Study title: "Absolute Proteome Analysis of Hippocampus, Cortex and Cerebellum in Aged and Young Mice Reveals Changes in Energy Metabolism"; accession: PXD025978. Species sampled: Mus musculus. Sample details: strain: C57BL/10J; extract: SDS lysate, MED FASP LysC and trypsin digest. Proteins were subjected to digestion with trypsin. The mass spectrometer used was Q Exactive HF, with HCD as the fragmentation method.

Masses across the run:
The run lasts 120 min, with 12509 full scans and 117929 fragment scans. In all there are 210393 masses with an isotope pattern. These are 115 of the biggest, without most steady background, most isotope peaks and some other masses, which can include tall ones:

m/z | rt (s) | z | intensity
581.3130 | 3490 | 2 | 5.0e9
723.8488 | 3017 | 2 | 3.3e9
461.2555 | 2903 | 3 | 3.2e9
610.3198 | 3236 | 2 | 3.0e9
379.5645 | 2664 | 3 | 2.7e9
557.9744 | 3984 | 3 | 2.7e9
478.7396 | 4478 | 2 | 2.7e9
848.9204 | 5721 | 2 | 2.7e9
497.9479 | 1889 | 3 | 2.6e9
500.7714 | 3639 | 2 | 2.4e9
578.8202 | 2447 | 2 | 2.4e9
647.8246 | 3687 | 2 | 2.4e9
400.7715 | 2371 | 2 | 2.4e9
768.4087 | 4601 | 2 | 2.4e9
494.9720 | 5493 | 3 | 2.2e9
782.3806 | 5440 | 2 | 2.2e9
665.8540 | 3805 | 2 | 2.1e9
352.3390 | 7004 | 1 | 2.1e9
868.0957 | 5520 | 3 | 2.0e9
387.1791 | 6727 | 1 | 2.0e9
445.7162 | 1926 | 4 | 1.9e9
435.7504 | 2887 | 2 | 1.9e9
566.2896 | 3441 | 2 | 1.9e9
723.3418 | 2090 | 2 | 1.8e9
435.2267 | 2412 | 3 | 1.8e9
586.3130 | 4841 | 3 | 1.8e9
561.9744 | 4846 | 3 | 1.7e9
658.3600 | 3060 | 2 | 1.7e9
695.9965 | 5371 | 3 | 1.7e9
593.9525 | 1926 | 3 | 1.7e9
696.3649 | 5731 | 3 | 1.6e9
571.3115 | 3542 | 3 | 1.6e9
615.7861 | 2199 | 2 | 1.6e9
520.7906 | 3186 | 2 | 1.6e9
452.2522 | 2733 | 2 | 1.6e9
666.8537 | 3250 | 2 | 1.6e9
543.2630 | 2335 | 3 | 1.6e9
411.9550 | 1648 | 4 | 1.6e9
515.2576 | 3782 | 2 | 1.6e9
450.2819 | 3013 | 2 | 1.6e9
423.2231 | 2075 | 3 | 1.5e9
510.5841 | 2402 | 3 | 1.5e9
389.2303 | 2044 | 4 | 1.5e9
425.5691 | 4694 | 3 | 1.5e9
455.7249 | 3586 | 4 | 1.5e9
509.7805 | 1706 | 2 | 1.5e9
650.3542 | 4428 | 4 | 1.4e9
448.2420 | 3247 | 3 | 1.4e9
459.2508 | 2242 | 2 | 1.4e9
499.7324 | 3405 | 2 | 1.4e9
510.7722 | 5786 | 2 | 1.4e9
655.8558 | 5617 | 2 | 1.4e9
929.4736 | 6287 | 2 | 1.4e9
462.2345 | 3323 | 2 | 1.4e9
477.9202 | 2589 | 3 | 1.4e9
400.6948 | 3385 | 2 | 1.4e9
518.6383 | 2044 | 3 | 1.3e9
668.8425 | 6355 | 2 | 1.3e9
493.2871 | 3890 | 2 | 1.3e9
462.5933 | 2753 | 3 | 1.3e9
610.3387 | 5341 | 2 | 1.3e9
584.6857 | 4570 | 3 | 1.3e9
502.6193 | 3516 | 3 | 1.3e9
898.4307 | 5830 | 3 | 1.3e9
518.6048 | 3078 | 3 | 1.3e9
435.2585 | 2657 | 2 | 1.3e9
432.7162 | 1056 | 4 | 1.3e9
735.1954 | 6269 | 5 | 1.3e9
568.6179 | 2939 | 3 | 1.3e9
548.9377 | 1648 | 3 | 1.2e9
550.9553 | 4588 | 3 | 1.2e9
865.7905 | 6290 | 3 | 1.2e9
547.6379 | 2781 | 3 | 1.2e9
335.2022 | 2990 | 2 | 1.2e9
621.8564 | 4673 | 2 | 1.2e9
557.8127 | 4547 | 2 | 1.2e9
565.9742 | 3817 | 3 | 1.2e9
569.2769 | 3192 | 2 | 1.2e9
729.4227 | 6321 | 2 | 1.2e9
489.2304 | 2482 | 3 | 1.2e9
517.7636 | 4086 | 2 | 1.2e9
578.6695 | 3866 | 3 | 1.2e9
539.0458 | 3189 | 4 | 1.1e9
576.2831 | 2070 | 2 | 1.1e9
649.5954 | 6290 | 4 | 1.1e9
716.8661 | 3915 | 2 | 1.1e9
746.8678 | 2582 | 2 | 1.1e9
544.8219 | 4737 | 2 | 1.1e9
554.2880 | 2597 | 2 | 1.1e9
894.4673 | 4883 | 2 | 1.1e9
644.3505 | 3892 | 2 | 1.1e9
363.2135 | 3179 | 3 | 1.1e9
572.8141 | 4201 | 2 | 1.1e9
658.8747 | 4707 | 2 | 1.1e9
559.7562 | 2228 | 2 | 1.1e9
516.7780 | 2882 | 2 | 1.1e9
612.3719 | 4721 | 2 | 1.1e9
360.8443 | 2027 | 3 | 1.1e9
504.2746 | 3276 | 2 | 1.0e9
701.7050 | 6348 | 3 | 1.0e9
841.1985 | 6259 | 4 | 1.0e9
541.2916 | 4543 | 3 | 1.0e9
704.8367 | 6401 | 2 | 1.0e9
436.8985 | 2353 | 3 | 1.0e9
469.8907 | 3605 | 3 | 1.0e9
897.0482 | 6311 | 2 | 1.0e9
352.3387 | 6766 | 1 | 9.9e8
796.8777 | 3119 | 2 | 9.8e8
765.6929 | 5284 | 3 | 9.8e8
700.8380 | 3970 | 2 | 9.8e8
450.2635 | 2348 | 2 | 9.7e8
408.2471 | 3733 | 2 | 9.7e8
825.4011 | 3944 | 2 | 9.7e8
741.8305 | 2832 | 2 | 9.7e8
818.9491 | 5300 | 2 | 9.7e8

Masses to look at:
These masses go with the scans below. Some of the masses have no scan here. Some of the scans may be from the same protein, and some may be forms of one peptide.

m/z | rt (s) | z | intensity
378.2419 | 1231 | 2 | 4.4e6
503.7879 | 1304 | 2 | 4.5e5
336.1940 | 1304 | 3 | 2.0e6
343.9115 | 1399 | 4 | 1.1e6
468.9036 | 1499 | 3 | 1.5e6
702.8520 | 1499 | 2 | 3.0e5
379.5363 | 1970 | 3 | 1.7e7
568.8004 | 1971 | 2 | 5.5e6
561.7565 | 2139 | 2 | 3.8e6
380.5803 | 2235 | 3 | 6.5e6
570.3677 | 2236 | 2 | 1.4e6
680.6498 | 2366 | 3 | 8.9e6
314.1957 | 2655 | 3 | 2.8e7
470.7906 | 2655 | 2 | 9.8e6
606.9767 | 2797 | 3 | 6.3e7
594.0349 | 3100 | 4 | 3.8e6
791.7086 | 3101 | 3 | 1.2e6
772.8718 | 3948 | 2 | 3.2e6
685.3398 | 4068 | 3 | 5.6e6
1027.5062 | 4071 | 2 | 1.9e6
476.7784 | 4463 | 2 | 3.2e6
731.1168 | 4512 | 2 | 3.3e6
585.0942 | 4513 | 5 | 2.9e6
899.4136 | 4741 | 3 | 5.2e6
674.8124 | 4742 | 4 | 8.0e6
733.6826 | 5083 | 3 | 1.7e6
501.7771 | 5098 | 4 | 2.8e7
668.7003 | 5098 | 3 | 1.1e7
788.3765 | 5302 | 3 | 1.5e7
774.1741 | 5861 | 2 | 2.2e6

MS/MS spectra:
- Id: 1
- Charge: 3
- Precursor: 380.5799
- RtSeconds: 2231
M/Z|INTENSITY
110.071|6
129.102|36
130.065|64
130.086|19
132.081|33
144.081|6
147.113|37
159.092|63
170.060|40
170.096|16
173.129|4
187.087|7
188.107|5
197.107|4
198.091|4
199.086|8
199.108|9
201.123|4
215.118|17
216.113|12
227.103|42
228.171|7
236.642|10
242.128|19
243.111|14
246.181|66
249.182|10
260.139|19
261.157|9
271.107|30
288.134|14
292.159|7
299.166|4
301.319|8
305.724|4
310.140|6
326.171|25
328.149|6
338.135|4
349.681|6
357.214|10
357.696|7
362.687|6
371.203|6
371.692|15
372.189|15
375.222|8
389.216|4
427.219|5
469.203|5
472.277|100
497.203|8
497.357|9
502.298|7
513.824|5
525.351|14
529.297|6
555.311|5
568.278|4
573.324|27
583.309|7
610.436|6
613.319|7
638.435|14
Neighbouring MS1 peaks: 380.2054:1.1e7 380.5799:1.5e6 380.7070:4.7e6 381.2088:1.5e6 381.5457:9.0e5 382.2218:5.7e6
Peaks accounted for:
m/z 147.113: y1+
m/z 129.102: y1-H2O+
m/z 130.086: y1-NH3+
m/z 372.189: y4-NH3+
m/z 638.435: b6+
m/z 525.351: b5+
m/z 261.157: y3+
m/z 497.357: a5+
m/z 502.298: y5+
m/z 610.436: a6+
m/z 371.203: y4-H2O+
m/z 513.824: y10++
m/z 389.216: y4+
Peptide matches:
- IVRGVIIQGGK (confidence 90%)
From: Neuropilin-1 (Nrp1, P97333)

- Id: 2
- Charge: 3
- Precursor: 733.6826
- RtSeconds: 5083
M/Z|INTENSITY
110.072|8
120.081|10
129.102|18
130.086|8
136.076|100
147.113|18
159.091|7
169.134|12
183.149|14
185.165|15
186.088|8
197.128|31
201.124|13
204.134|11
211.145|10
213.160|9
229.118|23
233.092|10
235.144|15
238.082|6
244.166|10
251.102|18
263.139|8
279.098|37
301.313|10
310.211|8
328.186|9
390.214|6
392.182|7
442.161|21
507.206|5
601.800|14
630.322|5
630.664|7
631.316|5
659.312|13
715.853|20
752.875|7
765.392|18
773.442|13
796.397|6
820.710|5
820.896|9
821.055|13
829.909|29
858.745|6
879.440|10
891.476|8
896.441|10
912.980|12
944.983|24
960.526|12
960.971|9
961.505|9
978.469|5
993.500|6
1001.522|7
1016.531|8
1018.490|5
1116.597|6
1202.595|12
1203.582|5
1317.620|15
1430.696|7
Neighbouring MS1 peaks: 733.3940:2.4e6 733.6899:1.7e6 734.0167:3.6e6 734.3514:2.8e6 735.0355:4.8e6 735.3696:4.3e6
Peaks accounted for:
m/z 136.076: imm. Y
m/z 279.098: b2+
m/z 829.909: y15++
m/z 229.118: int(VE)
m/z 442.161: b3+
m/z 715.853: y13++
m/z 129.102: y1-H2O+
m/z 765.392: y14++
m/z 147.113: y1+
m/z 251.102: a2+
m/z 235.144: int(YV-CO)
m/z 185.165: int(VI-CO)
m/z 1317.620: y12+
m/z 601.800: y11++
m/z 773.442: y7+
m/z 201.124: int(VE-CO)
m/z 659.312: y12++
m/z 1202.595: y11+
m/z 204.134: y2+
m/z 879.440: y16++
m/z 213.160: int(VI)
m/z 328.186: int(VEV)
m/z 820.896: y15-H2O++
m/z 960.971: y17++
m/z 1016.531: y9+
m/z 130.086: y1-NH3+
m/z 263.139: int(YV)
m/z 392.182: int(YVE)
m/z 159.091: imm. W
m/z 1430.696: y13+
m/z 390.214: y3+
m/z 1018.490: y18++
m/z 507.206: int(DYVE)
Peptide matches:
- YDYVEVIDGENEGGRLWGK (confidence 99%)
From: Neuropilin-1 (Nrp1, P97333)

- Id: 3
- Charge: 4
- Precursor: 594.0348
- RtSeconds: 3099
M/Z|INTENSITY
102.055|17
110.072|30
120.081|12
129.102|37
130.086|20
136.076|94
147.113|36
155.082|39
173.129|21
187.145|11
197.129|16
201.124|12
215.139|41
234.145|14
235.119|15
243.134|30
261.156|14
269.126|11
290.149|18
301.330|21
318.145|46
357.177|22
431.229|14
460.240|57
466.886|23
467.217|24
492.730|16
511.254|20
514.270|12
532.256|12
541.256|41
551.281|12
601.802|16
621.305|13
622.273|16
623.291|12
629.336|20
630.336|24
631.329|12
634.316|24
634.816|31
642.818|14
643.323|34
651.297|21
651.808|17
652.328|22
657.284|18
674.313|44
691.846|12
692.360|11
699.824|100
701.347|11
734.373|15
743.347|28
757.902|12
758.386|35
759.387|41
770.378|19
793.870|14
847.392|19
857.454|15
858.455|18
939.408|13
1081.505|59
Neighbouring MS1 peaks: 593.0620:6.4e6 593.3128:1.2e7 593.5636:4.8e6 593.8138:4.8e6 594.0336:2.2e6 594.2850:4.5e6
Peaks accounted for:
m/z 699.824: y12++
m/z 136.076: imm. Y
m/z 1081.505: y9+
m/z 460.240: y4+
m/z 318.145: int(PGY)
m/z 674.313: b6+
m/z 541.256: y9++
m/z 215.139: a2+
m/z 155.082: int(PG)
m/z 129.102: y1-H2O+
m/z 147.113: y1+
m/z 243.134: b2+
m/z 110.072: imm. H
m/z 743.347: y13++
m/z 467.217: y12+++ iso1
m/z 466.886: y12+++
m/z 357.177: b3+
m/z 651.297: y11++
m/z 511.254: b5+
m/z 130.086: y1-NH3+
m/z 770.378: b7-NH3+
m/z 847.392: y7+
m/z 290.149: y5-H2O++
m/z 657.284: b6-NH3+
m/z 102.055: imm. E
m/z 492.730: y8++
m/z 622.273: int(PHSYH)
m/z 235.119: int(PH)
m/z 793.870: y14++
m/z 431.229: int(PGYL)
m/z 532.256: y9-H2O++
m/z 269.126: int(NPG)
Peptide matches:
- IENPGYLTSPGYPHSYHPSEK (confidence 99%)
From: Neuropilin-1 (Nrp1, P97333)

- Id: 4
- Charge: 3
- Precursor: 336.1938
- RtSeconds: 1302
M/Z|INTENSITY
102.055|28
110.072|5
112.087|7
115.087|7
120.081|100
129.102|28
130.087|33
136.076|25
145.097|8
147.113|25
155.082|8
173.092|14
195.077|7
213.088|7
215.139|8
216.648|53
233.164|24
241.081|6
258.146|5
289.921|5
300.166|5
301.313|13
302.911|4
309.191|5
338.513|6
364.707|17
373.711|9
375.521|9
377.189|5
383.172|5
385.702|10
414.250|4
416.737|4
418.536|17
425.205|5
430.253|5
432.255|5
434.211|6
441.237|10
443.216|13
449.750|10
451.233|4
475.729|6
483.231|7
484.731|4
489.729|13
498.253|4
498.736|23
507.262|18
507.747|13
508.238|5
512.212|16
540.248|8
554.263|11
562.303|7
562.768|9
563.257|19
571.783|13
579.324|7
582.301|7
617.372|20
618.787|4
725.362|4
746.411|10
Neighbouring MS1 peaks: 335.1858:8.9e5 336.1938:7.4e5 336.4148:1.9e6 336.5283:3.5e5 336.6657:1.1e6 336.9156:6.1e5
Peaks accounted for:
m/z 120.081: imm. F
m/z 130.087: y1-NH3+
m/z 129.102: y1-H2O+
m/z 102.055: imm. E
m/z 147.113: y1+
m/z 233.164: a2+
m/z 617.372: y5+
m/z 364.707: b6-H2O++
m/z 746.411: b6+
m/z 373.711: b6++
m/z 112.087: imm. R-NH3
m/z 309.191: y5++
m/z 430.253: y7++
Peptide matches:
- FLEVTRNK (confidence 95%)
From: Ankyrin repeat domain-containing protein 53 (Ankrd53, Q3V0J4)

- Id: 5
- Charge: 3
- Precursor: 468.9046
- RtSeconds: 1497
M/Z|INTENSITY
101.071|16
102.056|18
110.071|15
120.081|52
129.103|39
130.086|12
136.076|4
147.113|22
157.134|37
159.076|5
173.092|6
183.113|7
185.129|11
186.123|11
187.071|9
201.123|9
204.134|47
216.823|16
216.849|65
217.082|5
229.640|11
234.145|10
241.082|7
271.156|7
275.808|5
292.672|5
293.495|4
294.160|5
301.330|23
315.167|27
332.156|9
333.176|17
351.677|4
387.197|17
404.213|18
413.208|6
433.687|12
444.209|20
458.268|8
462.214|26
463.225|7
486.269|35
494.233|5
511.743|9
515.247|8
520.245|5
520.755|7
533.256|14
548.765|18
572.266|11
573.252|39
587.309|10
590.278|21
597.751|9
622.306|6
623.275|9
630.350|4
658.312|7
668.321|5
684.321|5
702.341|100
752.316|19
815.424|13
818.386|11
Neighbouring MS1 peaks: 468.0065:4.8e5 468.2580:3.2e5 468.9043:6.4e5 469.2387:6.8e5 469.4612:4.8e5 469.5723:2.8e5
Peaks accounted for:
m/z 702.341: b6+
m/z 204.134: y2+
m/z 573.252: y5-NH3+
m/z 129.103: y1-H2O+
m/z 486.269: b4+
m/z 315.167: y3-H2O+
m/z 462.214: y4+
m/z 147.113: y1+
m/z 590.278: y5+
m/z 444.209: y4-H2O+
m/z 102.056: imm. E
m/z 333.176: y3+
m/z 387.197: b3+
m/z 101.071: imm. Q
m/z 815.424: b7+
m/z 130.086: y1-NH3+
m/z 186.123: y2-H2O+
m/z 572.266: y5-H2O+
m/z 818.386: y7+
m/z 587.309: b5+
m/z 187.071: int(EG)
m/z 201.123: int(VT)
m/z 458.268: a4+
m/z 463.225: precursor-NH3+++
m/z 183.113: int(VT-H2O)
m/z 159.076: int(EG-CO)
m/z 294.160: b5++
m/z 217.082: int(TD)
m/z 684.321: b6-H2O+
m/z 351.677: b6++
Peptide matches:
- TREVTDLQEEGK (confidence 99%)
From: Beta-parvin (Parvb, Q9ES46)

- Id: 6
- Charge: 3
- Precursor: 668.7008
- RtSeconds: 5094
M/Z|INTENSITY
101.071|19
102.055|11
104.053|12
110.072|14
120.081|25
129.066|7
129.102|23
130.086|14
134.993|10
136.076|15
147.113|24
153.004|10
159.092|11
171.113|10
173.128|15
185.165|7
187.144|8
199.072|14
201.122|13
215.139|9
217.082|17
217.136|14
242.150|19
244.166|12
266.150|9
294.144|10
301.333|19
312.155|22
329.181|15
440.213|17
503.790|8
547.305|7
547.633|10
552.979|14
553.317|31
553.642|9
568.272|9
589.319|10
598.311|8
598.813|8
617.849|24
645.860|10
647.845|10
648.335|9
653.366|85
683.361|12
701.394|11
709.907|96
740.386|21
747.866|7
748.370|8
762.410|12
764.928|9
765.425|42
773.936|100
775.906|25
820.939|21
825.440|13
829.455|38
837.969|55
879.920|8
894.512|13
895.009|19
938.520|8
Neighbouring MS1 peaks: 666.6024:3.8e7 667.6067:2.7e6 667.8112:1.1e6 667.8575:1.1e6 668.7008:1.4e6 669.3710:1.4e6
Peaks accounted for:
m/z 773.936: y13++
m/z 709.907: y12++
m/z 653.366: y11++
m/z 837.969: y14++
m/z 765.425: y13-NH3++
m/z 829.455: y14-NH3++
m/z 120.081: imm. F
m/z 147.113: y1+
m/z 617.849: y10++
m/z 129.102: y1-H2O+
m/z 312.155: b3-H2O+
m/z 895.009: y15++ iso1
m/z 101.071: imm. Q
m/z 242.150: int(LQ)
m/z 217.082: b2+
m/z 440.213: b4-H2O+
m/z 173.128: int(SL-CO)
m/z 329.181: int(SLQ)
m/z 199.072: b2-H2O+
m/z 130.086: y1-NH3+
m/z 201.122: int(SL)
m/z 894.512: y15++
m/z 102.055: a1+
m/z 701.394: y12-NH3++
m/z 764.928: y13-H2O++
m/z 568.272: b5-H2O+
m/z 503.790: y8++
Peptide matches:
- ESLQQLAEVTREGFRLK (confidence 99%)
From: Glucosidase 2 subunit beta (Prkcsh, O08795)

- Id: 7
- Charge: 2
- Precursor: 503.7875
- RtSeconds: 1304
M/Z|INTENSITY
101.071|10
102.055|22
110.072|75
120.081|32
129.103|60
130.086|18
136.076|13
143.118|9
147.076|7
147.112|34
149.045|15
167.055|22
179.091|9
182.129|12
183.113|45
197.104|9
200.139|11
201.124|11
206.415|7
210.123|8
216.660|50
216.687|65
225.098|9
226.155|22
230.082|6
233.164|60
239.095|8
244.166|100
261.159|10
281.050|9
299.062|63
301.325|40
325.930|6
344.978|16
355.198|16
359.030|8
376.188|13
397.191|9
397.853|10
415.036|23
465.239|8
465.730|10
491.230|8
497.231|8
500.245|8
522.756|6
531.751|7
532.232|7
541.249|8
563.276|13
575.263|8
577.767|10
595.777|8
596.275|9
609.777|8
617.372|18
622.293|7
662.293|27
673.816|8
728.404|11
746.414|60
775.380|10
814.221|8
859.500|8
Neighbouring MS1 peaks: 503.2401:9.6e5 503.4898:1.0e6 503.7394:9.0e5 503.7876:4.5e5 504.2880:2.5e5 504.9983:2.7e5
The same neutral mass as scan 4, in a different charge state and at about the same time. Shared peaks include that scan's b6+, y1+ and y5+.
Peaks accounted for:
m/z 129.103: y1-H2O+
m/z 746.414: b6+
m/z 233.164: a2+
m/z 147.112: y1+
m/z 120.081: imm. F
m/z 102.055: imm. E
m/z 617.372: y5+
m/z 130.086: y1-NH3+
m/z 728.404: b6-H2O+
m/z 261.159: b2+
m/z 859.500: y7+
Peptide matches:
- FLEVTRNK (confidence 98%)
From: Ankyrin repeat domain-containing protein 53 (Ankrd53, Q3V0J4)

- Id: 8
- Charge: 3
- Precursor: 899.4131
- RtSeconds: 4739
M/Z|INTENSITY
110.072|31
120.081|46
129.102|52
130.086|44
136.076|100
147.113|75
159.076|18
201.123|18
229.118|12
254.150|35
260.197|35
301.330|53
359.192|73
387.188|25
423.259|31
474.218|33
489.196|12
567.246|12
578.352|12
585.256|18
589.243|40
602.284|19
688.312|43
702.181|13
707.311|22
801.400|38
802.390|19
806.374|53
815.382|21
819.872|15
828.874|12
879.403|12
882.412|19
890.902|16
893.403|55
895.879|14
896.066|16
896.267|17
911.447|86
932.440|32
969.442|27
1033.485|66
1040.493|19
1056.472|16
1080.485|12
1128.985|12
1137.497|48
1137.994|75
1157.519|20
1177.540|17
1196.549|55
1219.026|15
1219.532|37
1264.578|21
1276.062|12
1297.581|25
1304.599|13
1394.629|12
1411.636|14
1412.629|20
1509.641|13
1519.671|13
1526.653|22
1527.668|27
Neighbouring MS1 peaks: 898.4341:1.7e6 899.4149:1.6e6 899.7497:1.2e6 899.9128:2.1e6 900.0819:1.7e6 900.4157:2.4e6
Peaks accounted for:
m/z 136.076: imm. Y
m/z 911.447: y7+
m/z 147.113: y1+
m/z 1137.994: b19++ iso1
m/z 893.403: b15++
m/z 806.374: b7+
m/z 129.102: y1-H2O+
m/z 1137.497: b19++
m/z 120.081: imm. F
m/z 130.086: y1-NH3+
m/z 688.312: y11-NH3++
m/z 1219.532: b20++ iso1
m/z 260.197: y2+
m/z 110.072: imm. H
m/z 423.259: y3+
m/z 969.442: b8+
m/z 707.311: b6+
m/z 1264.578: y10+
m/z 1157.519: b10+
m/z 1040.493: y8+
m/z 1177.540: y9+
m/z 1056.472: b9+
m/z 819.872: b14-H2O++
m/z 1219.026: b20++
m/z 1304.599: b11+
m/z 1519.671: b13+
m/z 1128.985: b19-NH3++
m/z 828.874: b14++
m/z 489.196: int(PEFD)
Peptide matches:
- SRGEYNVYSTFQSHEPEFDYLK (confidence 99%)
From: Serine/threonine-protein phosphatase 2A 55 kDa regulatory subunit B alpha isoform (Ppp2r2a, Q6P1F6) (or a close relative)

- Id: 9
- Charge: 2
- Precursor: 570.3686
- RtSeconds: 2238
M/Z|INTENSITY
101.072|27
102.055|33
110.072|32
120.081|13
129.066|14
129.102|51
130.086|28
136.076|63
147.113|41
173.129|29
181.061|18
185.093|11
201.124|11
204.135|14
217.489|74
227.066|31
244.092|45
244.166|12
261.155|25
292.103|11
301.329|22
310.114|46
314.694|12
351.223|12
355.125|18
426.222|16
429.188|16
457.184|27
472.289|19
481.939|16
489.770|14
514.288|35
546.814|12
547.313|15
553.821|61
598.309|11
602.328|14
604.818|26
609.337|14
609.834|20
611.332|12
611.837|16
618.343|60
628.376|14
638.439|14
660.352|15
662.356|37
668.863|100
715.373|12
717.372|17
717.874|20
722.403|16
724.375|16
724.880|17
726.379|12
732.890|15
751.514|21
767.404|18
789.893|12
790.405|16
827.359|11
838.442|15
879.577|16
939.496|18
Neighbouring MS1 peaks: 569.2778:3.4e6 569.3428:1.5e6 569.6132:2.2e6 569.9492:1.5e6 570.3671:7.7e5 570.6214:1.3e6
Same neutral mass as scan 1, at another charge and at about the same time. The peaks in common include that scan's b6+, y1+ and y3+.
Peaks accounted for:
m/z 129.102: y1-H2O+
m/z 147.113: y1+
m/z 130.086: y1-NH3+
m/z 101.072: imm. Q
m/z 261.155: y3+
m/z 751.514: b7+
m/z 879.577: b8+
m/z 204.135: y2+
m/z 638.439: b6+
Peptide matches:
- IVRGVIIQGGK (confidence 90%)
From: Neuropilin-1 (Nrp1, P97333)

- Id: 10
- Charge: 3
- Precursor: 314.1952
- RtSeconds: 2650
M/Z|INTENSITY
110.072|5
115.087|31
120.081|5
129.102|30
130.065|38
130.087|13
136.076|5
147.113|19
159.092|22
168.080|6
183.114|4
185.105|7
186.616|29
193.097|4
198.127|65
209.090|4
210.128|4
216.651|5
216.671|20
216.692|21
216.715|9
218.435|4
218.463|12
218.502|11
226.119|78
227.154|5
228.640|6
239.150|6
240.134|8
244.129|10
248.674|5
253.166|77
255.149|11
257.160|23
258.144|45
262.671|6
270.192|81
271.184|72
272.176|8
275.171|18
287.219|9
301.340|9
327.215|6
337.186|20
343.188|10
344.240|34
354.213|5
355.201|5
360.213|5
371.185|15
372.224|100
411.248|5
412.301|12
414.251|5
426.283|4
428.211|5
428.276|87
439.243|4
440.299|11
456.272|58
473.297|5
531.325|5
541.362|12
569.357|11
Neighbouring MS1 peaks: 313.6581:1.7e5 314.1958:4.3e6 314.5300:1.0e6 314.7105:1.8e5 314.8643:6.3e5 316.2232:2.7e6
Peaks accounted for:
m/z 372.224: y3+
m/z 428.276: a3+
m/z 270.192: b2+
m/z 226.119: int(PQ)
m/z 253.166: b2-NH3+
m/z 456.272: b3+
m/z 258.144: y2-NH3+
m/z 129.102: y1-H2O+
m/z 186.616: y3++
m/z 257.160: y2-H2O+
m/z 159.092: imm. W
m/z 147.113: y1+
m/z 275.171: y2+
m/z 130.087: y1-NH3+
m/z 541.362: a4+
m/z 569.357: b4+
m/z 343.188: int(RW)
m/z 228.640: b3++
m/z 354.213: y3-H2O+
m/z 414.251: y6++
m/z 355.201: y3-NH3+
m/z 439.243: b3-NH3+
Peptide matches:
- IRWLPQK (confidence 99%)
From: Serine/threonine-protein phosphatase 2A 55 kDa regulatory subunit B alpha isoform (Ppp2r2a, Q6P1F6)

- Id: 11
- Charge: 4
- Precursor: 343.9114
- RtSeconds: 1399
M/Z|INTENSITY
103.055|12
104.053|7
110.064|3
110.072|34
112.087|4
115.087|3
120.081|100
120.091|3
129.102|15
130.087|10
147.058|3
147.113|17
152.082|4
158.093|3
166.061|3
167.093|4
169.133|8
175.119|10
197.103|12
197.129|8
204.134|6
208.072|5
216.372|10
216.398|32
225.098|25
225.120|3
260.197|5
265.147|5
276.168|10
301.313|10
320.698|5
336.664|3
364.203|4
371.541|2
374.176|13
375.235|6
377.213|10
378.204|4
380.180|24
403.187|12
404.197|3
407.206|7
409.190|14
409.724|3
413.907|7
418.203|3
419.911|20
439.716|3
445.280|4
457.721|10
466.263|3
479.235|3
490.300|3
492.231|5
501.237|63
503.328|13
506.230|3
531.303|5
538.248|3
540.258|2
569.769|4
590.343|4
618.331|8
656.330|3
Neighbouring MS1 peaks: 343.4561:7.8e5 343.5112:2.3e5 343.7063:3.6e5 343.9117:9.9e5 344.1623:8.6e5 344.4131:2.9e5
Peaks accounted for:
m/z 120.081: imm. F
m/z 501.237: y8++
m/z 110.072: imm. H
m/z 225.098: int(SH)
m/z 380.180: y9+++
m/z 409.190: y10+++
m/z 197.103: int(SH-CO)
m/z 175.119: y1+
m/z 457.721: y7++
m/z 276.168: y2+
m/z 407.206: y3+
m/z 104.053: imm. M
m/z 492.231: y8-H2O++
m/z 112.087: imm. R-NH3
m/z 569.769: y9++
m/z 538.248: y4+
m/z 158.093: y1-NH3+
m/z 336.664: b6++
Peptide matches:
- FSHSGRYMMTR (confidence 99%)
From: Serine/threonine-protein phosphatase 2A 55 kDa regulatory subunit B alpha isoform (Ppp2r2a, Q6P1F6) (or a close relative)

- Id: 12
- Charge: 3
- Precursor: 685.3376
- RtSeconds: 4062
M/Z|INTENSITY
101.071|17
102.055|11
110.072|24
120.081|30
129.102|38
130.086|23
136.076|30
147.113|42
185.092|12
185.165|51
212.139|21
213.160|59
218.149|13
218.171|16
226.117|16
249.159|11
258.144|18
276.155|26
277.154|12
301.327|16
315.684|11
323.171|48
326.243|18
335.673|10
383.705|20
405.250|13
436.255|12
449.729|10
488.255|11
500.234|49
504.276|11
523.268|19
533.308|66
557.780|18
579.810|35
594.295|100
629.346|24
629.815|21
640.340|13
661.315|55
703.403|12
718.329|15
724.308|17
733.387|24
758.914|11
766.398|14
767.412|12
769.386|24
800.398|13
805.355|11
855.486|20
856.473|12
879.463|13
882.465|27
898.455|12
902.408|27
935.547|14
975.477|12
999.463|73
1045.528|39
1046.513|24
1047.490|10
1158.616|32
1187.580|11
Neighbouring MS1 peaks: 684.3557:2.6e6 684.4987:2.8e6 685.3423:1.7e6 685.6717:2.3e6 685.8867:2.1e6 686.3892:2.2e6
Peaks accounted for:
m/z 999.463: y9+
m/z 533.308: int(PPPLQ)
m/z 661.315: y12++
m/z 500.234: y9++
m/z 323.171: int(QPP)
m/z 147.113: y1+
m/z 129.102: y1-H2O+
m/z 902.408: y8+
m/z 276.155: y2+
m/z 733.387: b7+
m/z 130.086: y1-NH3+
m/z 258.144: y2-H2O+
m/z 101.071: imm. Q
m/z 718.329: y6+
m/z 405.250: int(PPPL)
m/z 436.255: int(PPLQ)
m/z 102.055: a1+
m/z 805.355: y7+
Peptide matches:
- EAPPPLQPPQPPSPTEDEK (confidence 90%)
From: Glucosidase 2 subunit beta (Prkcsh, O08795)
Further peaks fit a co-eluting peptide: LVLYLEHNLEK [z=2] - b2+ 213.160, b3+ 326.243, y5+ 640.340, y6+ 769.386, y7+ 882.465, y8+ 1045.528, y9+ 1158.616

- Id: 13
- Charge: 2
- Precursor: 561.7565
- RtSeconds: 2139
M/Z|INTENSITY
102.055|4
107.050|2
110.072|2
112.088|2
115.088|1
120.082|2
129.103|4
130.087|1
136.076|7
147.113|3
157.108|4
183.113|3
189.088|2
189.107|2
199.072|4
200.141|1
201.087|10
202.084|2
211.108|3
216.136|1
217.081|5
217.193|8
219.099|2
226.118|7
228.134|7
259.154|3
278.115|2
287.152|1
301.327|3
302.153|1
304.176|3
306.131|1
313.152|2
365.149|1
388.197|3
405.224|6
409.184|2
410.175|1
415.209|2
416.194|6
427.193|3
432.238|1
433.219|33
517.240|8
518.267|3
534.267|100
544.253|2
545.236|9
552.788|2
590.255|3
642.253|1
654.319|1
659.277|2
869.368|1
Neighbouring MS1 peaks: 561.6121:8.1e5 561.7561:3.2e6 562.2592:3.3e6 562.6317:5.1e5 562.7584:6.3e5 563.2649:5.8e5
Peaks accounted for:
m/z 201.087: y2-H2O+
m/z 136.076: imm. Y
m/z 228.134: b2+
m/z 102.055: imm. E
m/z 211.108: b2-NH3+
m/z 219.099: y2+
m/z 200.141: a2+
m/z 654.319: b6+
m/z 306.131: y3+
Peptide matches:
- LNPQSNYSEA (confidence 90%)
From: Neuropilin-1 (Nrp1, P97333)

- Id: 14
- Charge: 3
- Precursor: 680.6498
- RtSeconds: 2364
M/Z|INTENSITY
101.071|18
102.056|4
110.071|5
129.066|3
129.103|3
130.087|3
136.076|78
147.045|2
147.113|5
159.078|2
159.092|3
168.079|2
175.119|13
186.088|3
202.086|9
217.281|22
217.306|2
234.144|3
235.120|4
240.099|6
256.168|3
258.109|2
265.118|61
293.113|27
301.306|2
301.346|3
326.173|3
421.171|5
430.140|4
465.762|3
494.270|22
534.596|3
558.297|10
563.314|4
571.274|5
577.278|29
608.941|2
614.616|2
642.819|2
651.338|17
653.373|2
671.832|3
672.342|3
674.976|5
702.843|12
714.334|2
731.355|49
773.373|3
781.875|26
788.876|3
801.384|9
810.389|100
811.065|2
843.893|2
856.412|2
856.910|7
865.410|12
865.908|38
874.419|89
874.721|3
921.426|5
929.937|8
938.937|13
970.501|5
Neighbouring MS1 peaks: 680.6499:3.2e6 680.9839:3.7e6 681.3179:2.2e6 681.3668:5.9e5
Peaks accounted for:
m/z 810.389: y15++
m/z 874.419: y16++
m/z 136.076: imm. Y
m/z 265.118: a2+
m/z 731.355: y13++
m/z 865.908: y16-NH3++
m/z 293.113: b2+
m/z 781.875: y14++
m/z 494.270: y9++
m/z 101.071: imm. Q
m/z 651.338: y11++
m/z 938.937: y17++
m/z 175.119: y1+
m/z 702.843: y12++
m/z 865.410: y16-H2O++
m/z 558.297: y10++
m/z 801.384: y15-H2O++
m/z 929.937: y17-H2O++
m/z 240.099: int(EQ-H2O)
m/z 970.501: y9-NH3+
m/z 421.171: b3+
m/z 674.976: precursor-NH3+++
m/z 102.056: imm. E
m/z 563.314: y5+
m/z 186.088: int(QG)
m/z 159.092: imm. W
m/z 465.762: y8++
m/z 642.819: y11-NH3++
m/z 159.078: int(GT)
m/z 258.109: int(EQ)
Peptide matches:
- YEQGTGCWQGPNRSTTVR (confidence 99%)
From: Glucosidase 2 subunit beta (Prkcsh, O08795)

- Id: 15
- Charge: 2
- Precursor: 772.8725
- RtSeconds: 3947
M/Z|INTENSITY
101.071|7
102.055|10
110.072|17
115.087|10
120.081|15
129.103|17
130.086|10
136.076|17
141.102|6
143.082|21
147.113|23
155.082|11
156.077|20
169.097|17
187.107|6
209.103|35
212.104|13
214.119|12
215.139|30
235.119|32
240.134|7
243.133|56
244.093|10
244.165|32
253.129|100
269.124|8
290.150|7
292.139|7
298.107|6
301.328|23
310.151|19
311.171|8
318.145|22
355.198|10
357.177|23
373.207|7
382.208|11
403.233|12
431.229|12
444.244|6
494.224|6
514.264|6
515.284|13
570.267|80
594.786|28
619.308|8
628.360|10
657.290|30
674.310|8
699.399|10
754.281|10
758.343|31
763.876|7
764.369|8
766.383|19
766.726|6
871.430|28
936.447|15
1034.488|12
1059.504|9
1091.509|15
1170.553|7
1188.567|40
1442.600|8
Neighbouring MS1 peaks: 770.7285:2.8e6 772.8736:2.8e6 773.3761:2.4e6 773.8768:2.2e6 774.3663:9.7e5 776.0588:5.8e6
Relative to scan 3, this peptide measures about 828.38 Da lighter. Recurring here: that scan's b2+, b3+ and b6+. Moved by the same mass: scan 3's y9+ to 253.129 (y2+ here).
Peaks accounted for:
m/z 253.129: y2+
m/z 570.267: y5+
m/z 243.133: b2+
m/z 1188.567: y11+
m/z 235.119: y2-H2O+
m/z 758.343: y7+
m/z 215.139: a2+
m/z 657.290: y6+
m/z 594.786: y11++
m/z 871.430: y8+
m/z 357.177: b3+
m/z 318.145: int(PGY)
m/z 156.077: y1+
m/z 110.072: imm. H
m/z 136.076: imm. Y
m/z 1091.509: y10+
m/z 212.104: int(NP)
m/z 431.229: int(PGYL)
m/z 1034.488: y9+
m/z 155.082: int(PG)
m/z 244.093: int(EN)
m/z 102.055: imm. E
m/z 674.310: b6+
m/z 269.124: int(NPG)
m/z 619.308: int(PGYLTS)
m/z 1170.553: y11-H2O+
m/z 494.224: b5-NH3+
Peptide matches:
- IENPGYLTSPGYPH (confidence 99%)
From: Neuropilin-1 (Nrp1, P97333)

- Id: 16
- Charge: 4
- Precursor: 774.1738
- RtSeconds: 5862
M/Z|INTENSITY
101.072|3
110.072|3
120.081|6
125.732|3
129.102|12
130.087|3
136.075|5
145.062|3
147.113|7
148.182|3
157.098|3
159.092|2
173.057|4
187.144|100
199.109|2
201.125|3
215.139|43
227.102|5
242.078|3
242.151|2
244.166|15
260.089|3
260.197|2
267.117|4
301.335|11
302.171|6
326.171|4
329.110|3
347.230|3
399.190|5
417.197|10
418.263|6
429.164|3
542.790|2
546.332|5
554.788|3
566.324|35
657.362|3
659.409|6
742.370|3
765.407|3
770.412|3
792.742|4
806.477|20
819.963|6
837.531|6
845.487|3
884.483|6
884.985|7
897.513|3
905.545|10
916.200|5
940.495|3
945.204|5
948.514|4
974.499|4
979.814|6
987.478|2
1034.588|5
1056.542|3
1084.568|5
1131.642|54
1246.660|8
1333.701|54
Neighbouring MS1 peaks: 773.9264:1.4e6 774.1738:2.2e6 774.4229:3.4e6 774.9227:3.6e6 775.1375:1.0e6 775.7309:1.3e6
Peaks accounted for:
m/z 244.166: y2+
m/z 129.102: y1-H2O+
m/z 884.985: y16++ iso1
m/z 147.113: y1+
m/z 884.483: y16++
m/z 819.963: y15++
m/z 916.200: y26+++
m/z 1084.568: b12+
m/z 945.204: y27+++
m/z 948.514: y17++
m/z 173.057: b2+
m/z 101.072: imm. Q
m/z 145.062: a2+
m/z 242.078: b3-H2O+
m/z 260.089: b3+
m/z 657.362: y6+
m/z 130.087: y1-NH3+
m/z 329.110: b4-H2O+
m/z 542.790: b12++
Peptide matches:
- DGSSGGVIRLAAIQESGVERQVLLGDQIPK picked at isotope +1 (confidence 90%)
From: Proteasome subunit beta type-6 (Psmb6, Q60692)

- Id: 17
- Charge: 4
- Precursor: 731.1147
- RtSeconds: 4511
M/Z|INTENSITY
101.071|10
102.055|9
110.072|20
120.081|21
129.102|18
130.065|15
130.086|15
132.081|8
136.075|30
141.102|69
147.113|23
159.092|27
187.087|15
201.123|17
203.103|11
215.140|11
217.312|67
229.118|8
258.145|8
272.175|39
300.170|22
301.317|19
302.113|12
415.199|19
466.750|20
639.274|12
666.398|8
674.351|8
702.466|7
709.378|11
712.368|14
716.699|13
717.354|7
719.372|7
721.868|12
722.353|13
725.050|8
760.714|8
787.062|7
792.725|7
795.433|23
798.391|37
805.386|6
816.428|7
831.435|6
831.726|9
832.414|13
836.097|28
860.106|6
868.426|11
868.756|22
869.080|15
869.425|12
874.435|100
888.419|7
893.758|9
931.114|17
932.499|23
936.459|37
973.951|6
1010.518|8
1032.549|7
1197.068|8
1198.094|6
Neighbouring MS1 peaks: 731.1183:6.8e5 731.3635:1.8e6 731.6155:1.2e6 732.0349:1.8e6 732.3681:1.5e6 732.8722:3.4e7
Peaks accounted for:
m/z 874.435: y21+++
m/z 272.175: a2+
m/z 798.391: y19+++
m/z 936.459: y22+++
m/z 136.075: imm. Y
m/z 836.097: y20+++
m/z 159.092: imm. W
m/z 932.499: y7+
m/z 795.433: y6+
m/z 147.113: y1+
m/z 300.170: b2+
m/z 466.750: y7++
m/z 110.072: imm. H
m/z 415.199: b3+
m/z 129.102: y1-H2O+
m/z 201.123: int(DL-CO)
m/z 130.086: y1-NH3+
m/z 712.368: y11++
m/z 716.699: y17+++
m/z 302.113: int(WD)
m/z 101.071: imm. Q
m/z 102.055: imm. E
m/z 1197.068: y19++
m/z 666.398: y5+
m/z 229.118: int(DL)
Peptide matches:
- IWDLNMENRPVETYQVHEYLRSK picked at isotope +1 (confidence 55%)
- IWDLNMEN(deam)RPVETYQVHEYLRSK (confidence 30%)
- IWDLN(deam)MENRPVETYQVHEYLRSK (confidence 5%)
From: Serine/threonine-protein phosphatase 2A 55 kDa regulatory subunit B alpha isoform (Ppp2r2a, Q6P1F6)

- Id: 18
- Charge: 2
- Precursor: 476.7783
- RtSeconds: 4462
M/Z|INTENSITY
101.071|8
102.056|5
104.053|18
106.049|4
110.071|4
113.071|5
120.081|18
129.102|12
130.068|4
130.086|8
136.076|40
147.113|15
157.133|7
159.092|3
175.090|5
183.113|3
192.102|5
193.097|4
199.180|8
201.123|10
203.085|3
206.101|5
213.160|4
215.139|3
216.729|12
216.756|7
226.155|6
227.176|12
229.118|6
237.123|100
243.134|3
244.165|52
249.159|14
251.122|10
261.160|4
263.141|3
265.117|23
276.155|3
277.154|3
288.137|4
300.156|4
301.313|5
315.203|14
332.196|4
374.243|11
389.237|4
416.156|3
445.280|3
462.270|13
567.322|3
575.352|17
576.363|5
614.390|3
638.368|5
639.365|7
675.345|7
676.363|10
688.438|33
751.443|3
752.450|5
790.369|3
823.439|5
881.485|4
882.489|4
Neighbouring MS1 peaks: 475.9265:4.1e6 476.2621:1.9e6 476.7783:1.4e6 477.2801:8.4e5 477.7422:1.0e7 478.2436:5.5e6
Peaks accounted for:
m/z 237.123: a2+
m/z 244.165: y2+
m/z 136.076: imm. Y
m/z 688.438: y6+
m/z 265.117: b2+
m/z 120.081: imm. F
m/z 575.352: y5+
m/z 147.113: y1+
m/z 249.159: int(YI-CO)
m/z 315.203: y3+
m/z 462.270: y4+
m/z 129.102: y1-H2O+
m/z 227.176: int(II)
m/z 374.243: int(IIF)
m/z 199.180: int(II-CO)
m/z 130.086: y1-NH3+
m/z 226.155: y2-H2O+
m/z 261.160: int(IF)
m/z 332.196: int(IFA)
m/z 445.280: int(IIFA)
m/z 277.154: int(YI)
Peptide matches:
- TYIIFAPK (confidence 99%)
From: Neuropilin-1 (Nrp1, P97333)

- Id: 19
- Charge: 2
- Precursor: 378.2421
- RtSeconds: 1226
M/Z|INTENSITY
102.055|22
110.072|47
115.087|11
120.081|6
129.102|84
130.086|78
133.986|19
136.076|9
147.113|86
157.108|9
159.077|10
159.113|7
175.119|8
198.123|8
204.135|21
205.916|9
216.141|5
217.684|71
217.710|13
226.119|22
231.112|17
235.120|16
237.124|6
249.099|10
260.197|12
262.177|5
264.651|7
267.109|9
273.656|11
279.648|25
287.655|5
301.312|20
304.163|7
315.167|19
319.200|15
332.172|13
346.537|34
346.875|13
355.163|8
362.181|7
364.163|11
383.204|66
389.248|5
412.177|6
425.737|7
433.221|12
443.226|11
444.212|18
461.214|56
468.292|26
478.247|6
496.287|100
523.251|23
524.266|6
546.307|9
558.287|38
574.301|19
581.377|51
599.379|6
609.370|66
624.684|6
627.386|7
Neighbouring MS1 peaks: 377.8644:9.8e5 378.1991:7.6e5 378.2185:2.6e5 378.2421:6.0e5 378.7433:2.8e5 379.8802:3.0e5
Peaks accounted for: none
Peptide matches: no confident match

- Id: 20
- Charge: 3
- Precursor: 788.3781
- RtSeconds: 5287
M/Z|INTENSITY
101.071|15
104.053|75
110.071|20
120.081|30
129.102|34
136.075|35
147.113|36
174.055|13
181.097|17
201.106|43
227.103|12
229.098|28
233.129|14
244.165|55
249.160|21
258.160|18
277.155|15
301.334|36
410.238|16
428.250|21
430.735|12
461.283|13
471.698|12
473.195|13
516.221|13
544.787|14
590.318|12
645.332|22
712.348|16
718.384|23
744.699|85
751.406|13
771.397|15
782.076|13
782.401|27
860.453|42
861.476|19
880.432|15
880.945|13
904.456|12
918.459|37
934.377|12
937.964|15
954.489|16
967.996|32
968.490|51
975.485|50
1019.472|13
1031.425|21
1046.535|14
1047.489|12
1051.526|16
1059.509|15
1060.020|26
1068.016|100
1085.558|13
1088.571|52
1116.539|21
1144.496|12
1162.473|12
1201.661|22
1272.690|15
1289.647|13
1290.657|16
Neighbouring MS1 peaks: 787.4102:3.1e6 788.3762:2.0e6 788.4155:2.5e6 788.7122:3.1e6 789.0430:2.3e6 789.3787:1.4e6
Peaks accounted for:
m/z 1068.016: y19++
m/z 744.699: y20+++
m/z 104.053: imm. M
m/z 1088.571: y10+
m/z 975.485: y9+
m/z 201.106: a2+
m/z 860.453: y8+
m/z 147.113: y1+
m/z 136.075: imm. Y
m/z 129.102: y1-H2O+
m/z 229.098: b2+
m/z 1060.020: y19-NH3++ iso1
m/z 718.384: y6+
m/z 1201.661: y11+
m/z 1116.539: y20++
m/z 712.348: y19+++
m/z 1272.690: y12+
m/z 101.071: imm. Q
m/z 1059.509: y19-NH3++
m/z 771.397: y7-H2O+
m/z 937.964: y17++
m/z 880.432: y16++
m/z 544.787: y10++
m/z 1019.472: y18++
m/z 751.406: y14++
m/z 461.283: y4+
m/z 430.735: y8++
m/z 590.318: y5+
m/z 1162.473: b10+
Peptide matches:
- MPPYDEETQAIIDAAQEARSK (confidence 99%)
From: Glucosidase 2 subunit beta (Prkcsh, O08795)

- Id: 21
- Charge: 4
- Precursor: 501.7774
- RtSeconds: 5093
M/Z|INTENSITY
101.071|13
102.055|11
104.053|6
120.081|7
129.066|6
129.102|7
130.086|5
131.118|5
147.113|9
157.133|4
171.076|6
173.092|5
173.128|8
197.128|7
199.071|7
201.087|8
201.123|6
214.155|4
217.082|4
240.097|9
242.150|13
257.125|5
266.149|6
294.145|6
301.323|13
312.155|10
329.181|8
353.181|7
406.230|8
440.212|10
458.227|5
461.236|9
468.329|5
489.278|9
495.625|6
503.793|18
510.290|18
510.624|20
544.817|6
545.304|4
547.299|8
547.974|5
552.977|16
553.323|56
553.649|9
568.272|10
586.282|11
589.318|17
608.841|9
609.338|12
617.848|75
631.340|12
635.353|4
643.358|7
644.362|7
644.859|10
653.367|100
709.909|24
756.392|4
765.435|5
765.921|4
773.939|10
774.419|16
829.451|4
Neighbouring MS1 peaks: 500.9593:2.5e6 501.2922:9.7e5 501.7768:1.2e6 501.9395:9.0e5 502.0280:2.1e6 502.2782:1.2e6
The same neutral mass as scan 6, at another charge and at about the same time. Recurring here: that scan's b2+, y1+, y8++, y10++, y11++, y12++ and y13++.
Peaks accounted for:
m/z 653.367: y11++
m/z 617.848: y10++
m/z 553.323: y9++
m/z 709.909: y12++
m/z 503.793: y8++
m/z 242.150: int(LQ)
m/z 101.071: imm. Q
m/z 609.338: y10-NH3++
m/z 102.055: a1+
m/z 586.282: b5+
m/z 440.212: b4-H2O+
m/z 773.939: y13++
m/z 644.859: y11-NH3++
m/z 312.155: b3-H2O+
m/z 568.272: b5-H2O+
m/z 608.841: y10-H2O++
m/z 147.113: y1+
m/z 173.128: int(SL-CO)
m/z 329.181: int(SLQ)
m/z 201.087: int(AE)
m/z 644.362: y11-H2O++
m/z 129.102: y1-H2O+
m/z 199.071: b2-H2O+
m/z 120.081: imm. F
m/z 201.123: int(SL)
m/z 544.817: y9-NH3++
m/z 257.125: int(QQ)
m/z 458.227: b4+
m/z 130.086: y1-NH3+
m/z 173.092: int(AE-CO)
m/z 829.451: y14-NH3++
m/z 217.082: b2+
m/z 214.155: int(LQ-CO)
Peptide matches:
- ESLQQLAEVTREGFRLK (confidence 99%)
From: Glucosidase 2 subunit beta (Prkcsh, O08795)

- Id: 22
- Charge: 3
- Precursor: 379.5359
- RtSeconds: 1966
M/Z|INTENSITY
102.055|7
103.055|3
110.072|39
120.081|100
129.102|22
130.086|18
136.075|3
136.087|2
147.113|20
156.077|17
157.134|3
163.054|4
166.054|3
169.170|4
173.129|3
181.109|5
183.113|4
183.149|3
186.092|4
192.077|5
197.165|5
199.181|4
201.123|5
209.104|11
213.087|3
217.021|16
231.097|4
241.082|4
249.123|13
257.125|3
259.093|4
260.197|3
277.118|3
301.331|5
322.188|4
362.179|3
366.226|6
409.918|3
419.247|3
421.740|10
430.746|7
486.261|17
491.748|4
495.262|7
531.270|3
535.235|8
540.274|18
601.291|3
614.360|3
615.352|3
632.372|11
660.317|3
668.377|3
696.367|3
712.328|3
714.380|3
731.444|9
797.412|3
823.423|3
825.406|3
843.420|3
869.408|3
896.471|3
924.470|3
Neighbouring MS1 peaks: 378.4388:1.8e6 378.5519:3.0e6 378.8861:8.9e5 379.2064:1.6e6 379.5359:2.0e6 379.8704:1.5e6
Peaks accounted for:
m/z 120.081: imm. F
m/z 129.102: y1-H2O+
m/z 147.113: y1+
m/z 130.086: y1-NH3+
m/z 486.261: y8-H2O++
m/z 249.123: a2+
m/z 632.372: y5+
m/z 421.740: y7-H2O++
m/z 731.444: y6+
m/z 495.262: y8++
m/z 430.746: y7++
m/z 102.055: imm. E
m/z 366.226: y6++
m/z 201.123: int(SL)
m/z 231.097: int(EE-CO)
m/z 241.082: int(EE-H2O)
m/z 259.093: int(EE)
m/z 183.113: int(SL-H2O)
m/z 277.118: b2+
m/z 260.197: y2+
m/z 173.129: int(SL-CO)
m/z 615.352: y5-NH3+
m/z 614.360: y5-H2O+
Peptide matches:
- FEEVERSLK (confidence 99%)
From: Glucosidase 2 subunit beta (Prkcsh, O08795)

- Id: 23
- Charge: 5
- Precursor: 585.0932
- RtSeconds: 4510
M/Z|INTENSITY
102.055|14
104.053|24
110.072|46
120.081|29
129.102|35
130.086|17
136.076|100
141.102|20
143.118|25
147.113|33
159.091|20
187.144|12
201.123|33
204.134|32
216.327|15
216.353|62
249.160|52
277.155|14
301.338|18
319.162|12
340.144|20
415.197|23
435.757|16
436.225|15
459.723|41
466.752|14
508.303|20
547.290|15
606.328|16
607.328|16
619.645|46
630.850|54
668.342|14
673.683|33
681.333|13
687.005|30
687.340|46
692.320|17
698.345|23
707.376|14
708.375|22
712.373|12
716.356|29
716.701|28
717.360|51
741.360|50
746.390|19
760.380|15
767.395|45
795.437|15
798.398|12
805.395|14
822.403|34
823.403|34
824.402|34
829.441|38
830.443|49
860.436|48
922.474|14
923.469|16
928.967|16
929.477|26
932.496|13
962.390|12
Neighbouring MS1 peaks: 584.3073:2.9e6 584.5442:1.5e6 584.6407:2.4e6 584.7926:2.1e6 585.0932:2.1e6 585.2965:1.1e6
Peaks accounted for:
m/z 136.076: imm. Y
m/z 110.072: imm. H
m/z 129.102: y1-H2O+
m/z 147.113: y1+
m/z 673.683: y16+++
m/z 716.701: y17+++
m/z 104.053: imm. M
m/z 415.197: b3+
m/z 159.091: imm. W
m/z 130.086: y1-NH3+
m/z 760.380: y18+++
m/z 795.437: y6+
m/z 102.055: imm. E
m/z 466.752: y7++
m/z 932.496: y7+
m/z 712.373: y11++
m/z 798.398: y19+++
Peptide matches:
- IWDLNMENRPVETYQVHEYLRSK picked at isotope +1 (confidence 70%)
- IWDLNMEN(deam)RPVETYQVHEYLRSK (confidence 10%)
- IWDLN(deam)MENRPVETYQVHEYLRSK (confidence 10%)
From: Serine/threonine-protein phosphatase 2A 55 kDa regulatory subunit B alpha isoform (Ppp2r2a, Q6P1F6)

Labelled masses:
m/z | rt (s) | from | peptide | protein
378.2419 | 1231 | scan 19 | no label | -
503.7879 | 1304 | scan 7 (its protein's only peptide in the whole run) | FLEVTRNK | Ankrd53 (rests on one peptide)
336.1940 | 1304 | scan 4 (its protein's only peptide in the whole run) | FLEVTRNK | Ankrd53 (rests on one peptide)
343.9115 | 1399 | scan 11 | FSHSGRYMMTR | Ppp2r2a (or a close relative)
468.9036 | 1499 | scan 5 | TREVTDLQEEGK | Parvb
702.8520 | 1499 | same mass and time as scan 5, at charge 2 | TREVTDLQEEGK | Parvb
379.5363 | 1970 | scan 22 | FEEVERSLK | Prkcsh
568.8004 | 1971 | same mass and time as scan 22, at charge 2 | FEEVERSLK | Prkcsh
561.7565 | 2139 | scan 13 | LNPQSNYSEA | Nrp1
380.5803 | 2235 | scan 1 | IVRGVIIQGGK | Nrp1
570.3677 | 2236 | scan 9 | IVRGVIIQGGK | Nrp1
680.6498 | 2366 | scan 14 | YEQGTGCWQGPNRSTTVR | Prkcsh
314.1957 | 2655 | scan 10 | IRWLPQK | Ppp2r2a
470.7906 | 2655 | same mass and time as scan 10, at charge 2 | IRWLPQK | Ppp2r2a
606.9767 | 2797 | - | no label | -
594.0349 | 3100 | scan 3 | IENPGYLTSPGYPHSYHPSEK | Nrp1
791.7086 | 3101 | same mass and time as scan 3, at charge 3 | IENPGYLTSPGYPHSYHPSEK | Nrp1
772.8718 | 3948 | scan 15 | IENPGYLTSPGYPH | Nrp1
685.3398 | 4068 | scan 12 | EAPPPLQPPQPPSPTEDEK | Prkcsh
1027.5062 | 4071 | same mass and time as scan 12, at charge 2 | EAPPPLQPPQPPSPTEDEK | Prkcsh
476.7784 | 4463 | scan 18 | TYIIFAPK | Nrp1
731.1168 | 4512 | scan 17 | IWDLNMENRPVETYQVHEYLRSK picked at isotope +1 (uncertain) | Ppp2r2a
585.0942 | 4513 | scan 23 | IWDLNMENRPVETYQVHEYLRSK picked at isotope +1 (uncertain) | Ppp2r2a
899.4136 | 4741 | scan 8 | SRGEYNVYSTFQSHEPEFDYLK | Ppp2r2a (or a close relative)
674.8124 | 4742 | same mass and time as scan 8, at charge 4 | SRGEYNVYSTFQSHEPEFDYLK | Ppp2r2a (or a close relative)
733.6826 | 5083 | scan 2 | YDYVEVIDGENEGGRLWGK | Nrp1
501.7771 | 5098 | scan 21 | ESLQQLAEVTREGFRLK | Prkcsh
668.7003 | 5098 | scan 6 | ESLQQLAEVTREGFRLK | Prkcsh
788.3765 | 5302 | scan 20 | MPPYDEETQAIIDAAQEARSK | Prkcsh
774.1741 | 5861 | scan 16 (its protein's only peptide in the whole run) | DGSSGGVIRLAAIQESGVERQVLLGDQIPK picked at isotope +1 | Psmb6 (rests on one peptide)

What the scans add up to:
- Scans 1, 2, 3, 9, 13, 15 and 18: 6 peptides of Neuropilin-1 (Nrp1, P97333). These scans cover residues 33-53, 84-102, 174-181, 494-504 and 914-923 of its 923 residues.
- Scans 6, 12, 14, 20, 21 and 22: 5 peptides of Glucosidase 2 subunit beta (Prkcsh, O08795). These scans cover residues 125-141, 330-378 and 458-475 of its 521 residues.
- Scans 8, 10, 11, 17 and 23: 4 peptides of Serine/threonine-protein phosphatase 2A 55 kDa regulatory subunit B alpha isoform (Ppp2r2a, Q6P1F6). These scans cover residues 67-88, 99-105, 293-303 and 310-332 of its 447 residues. 2 of the peptides could also come from a close relative.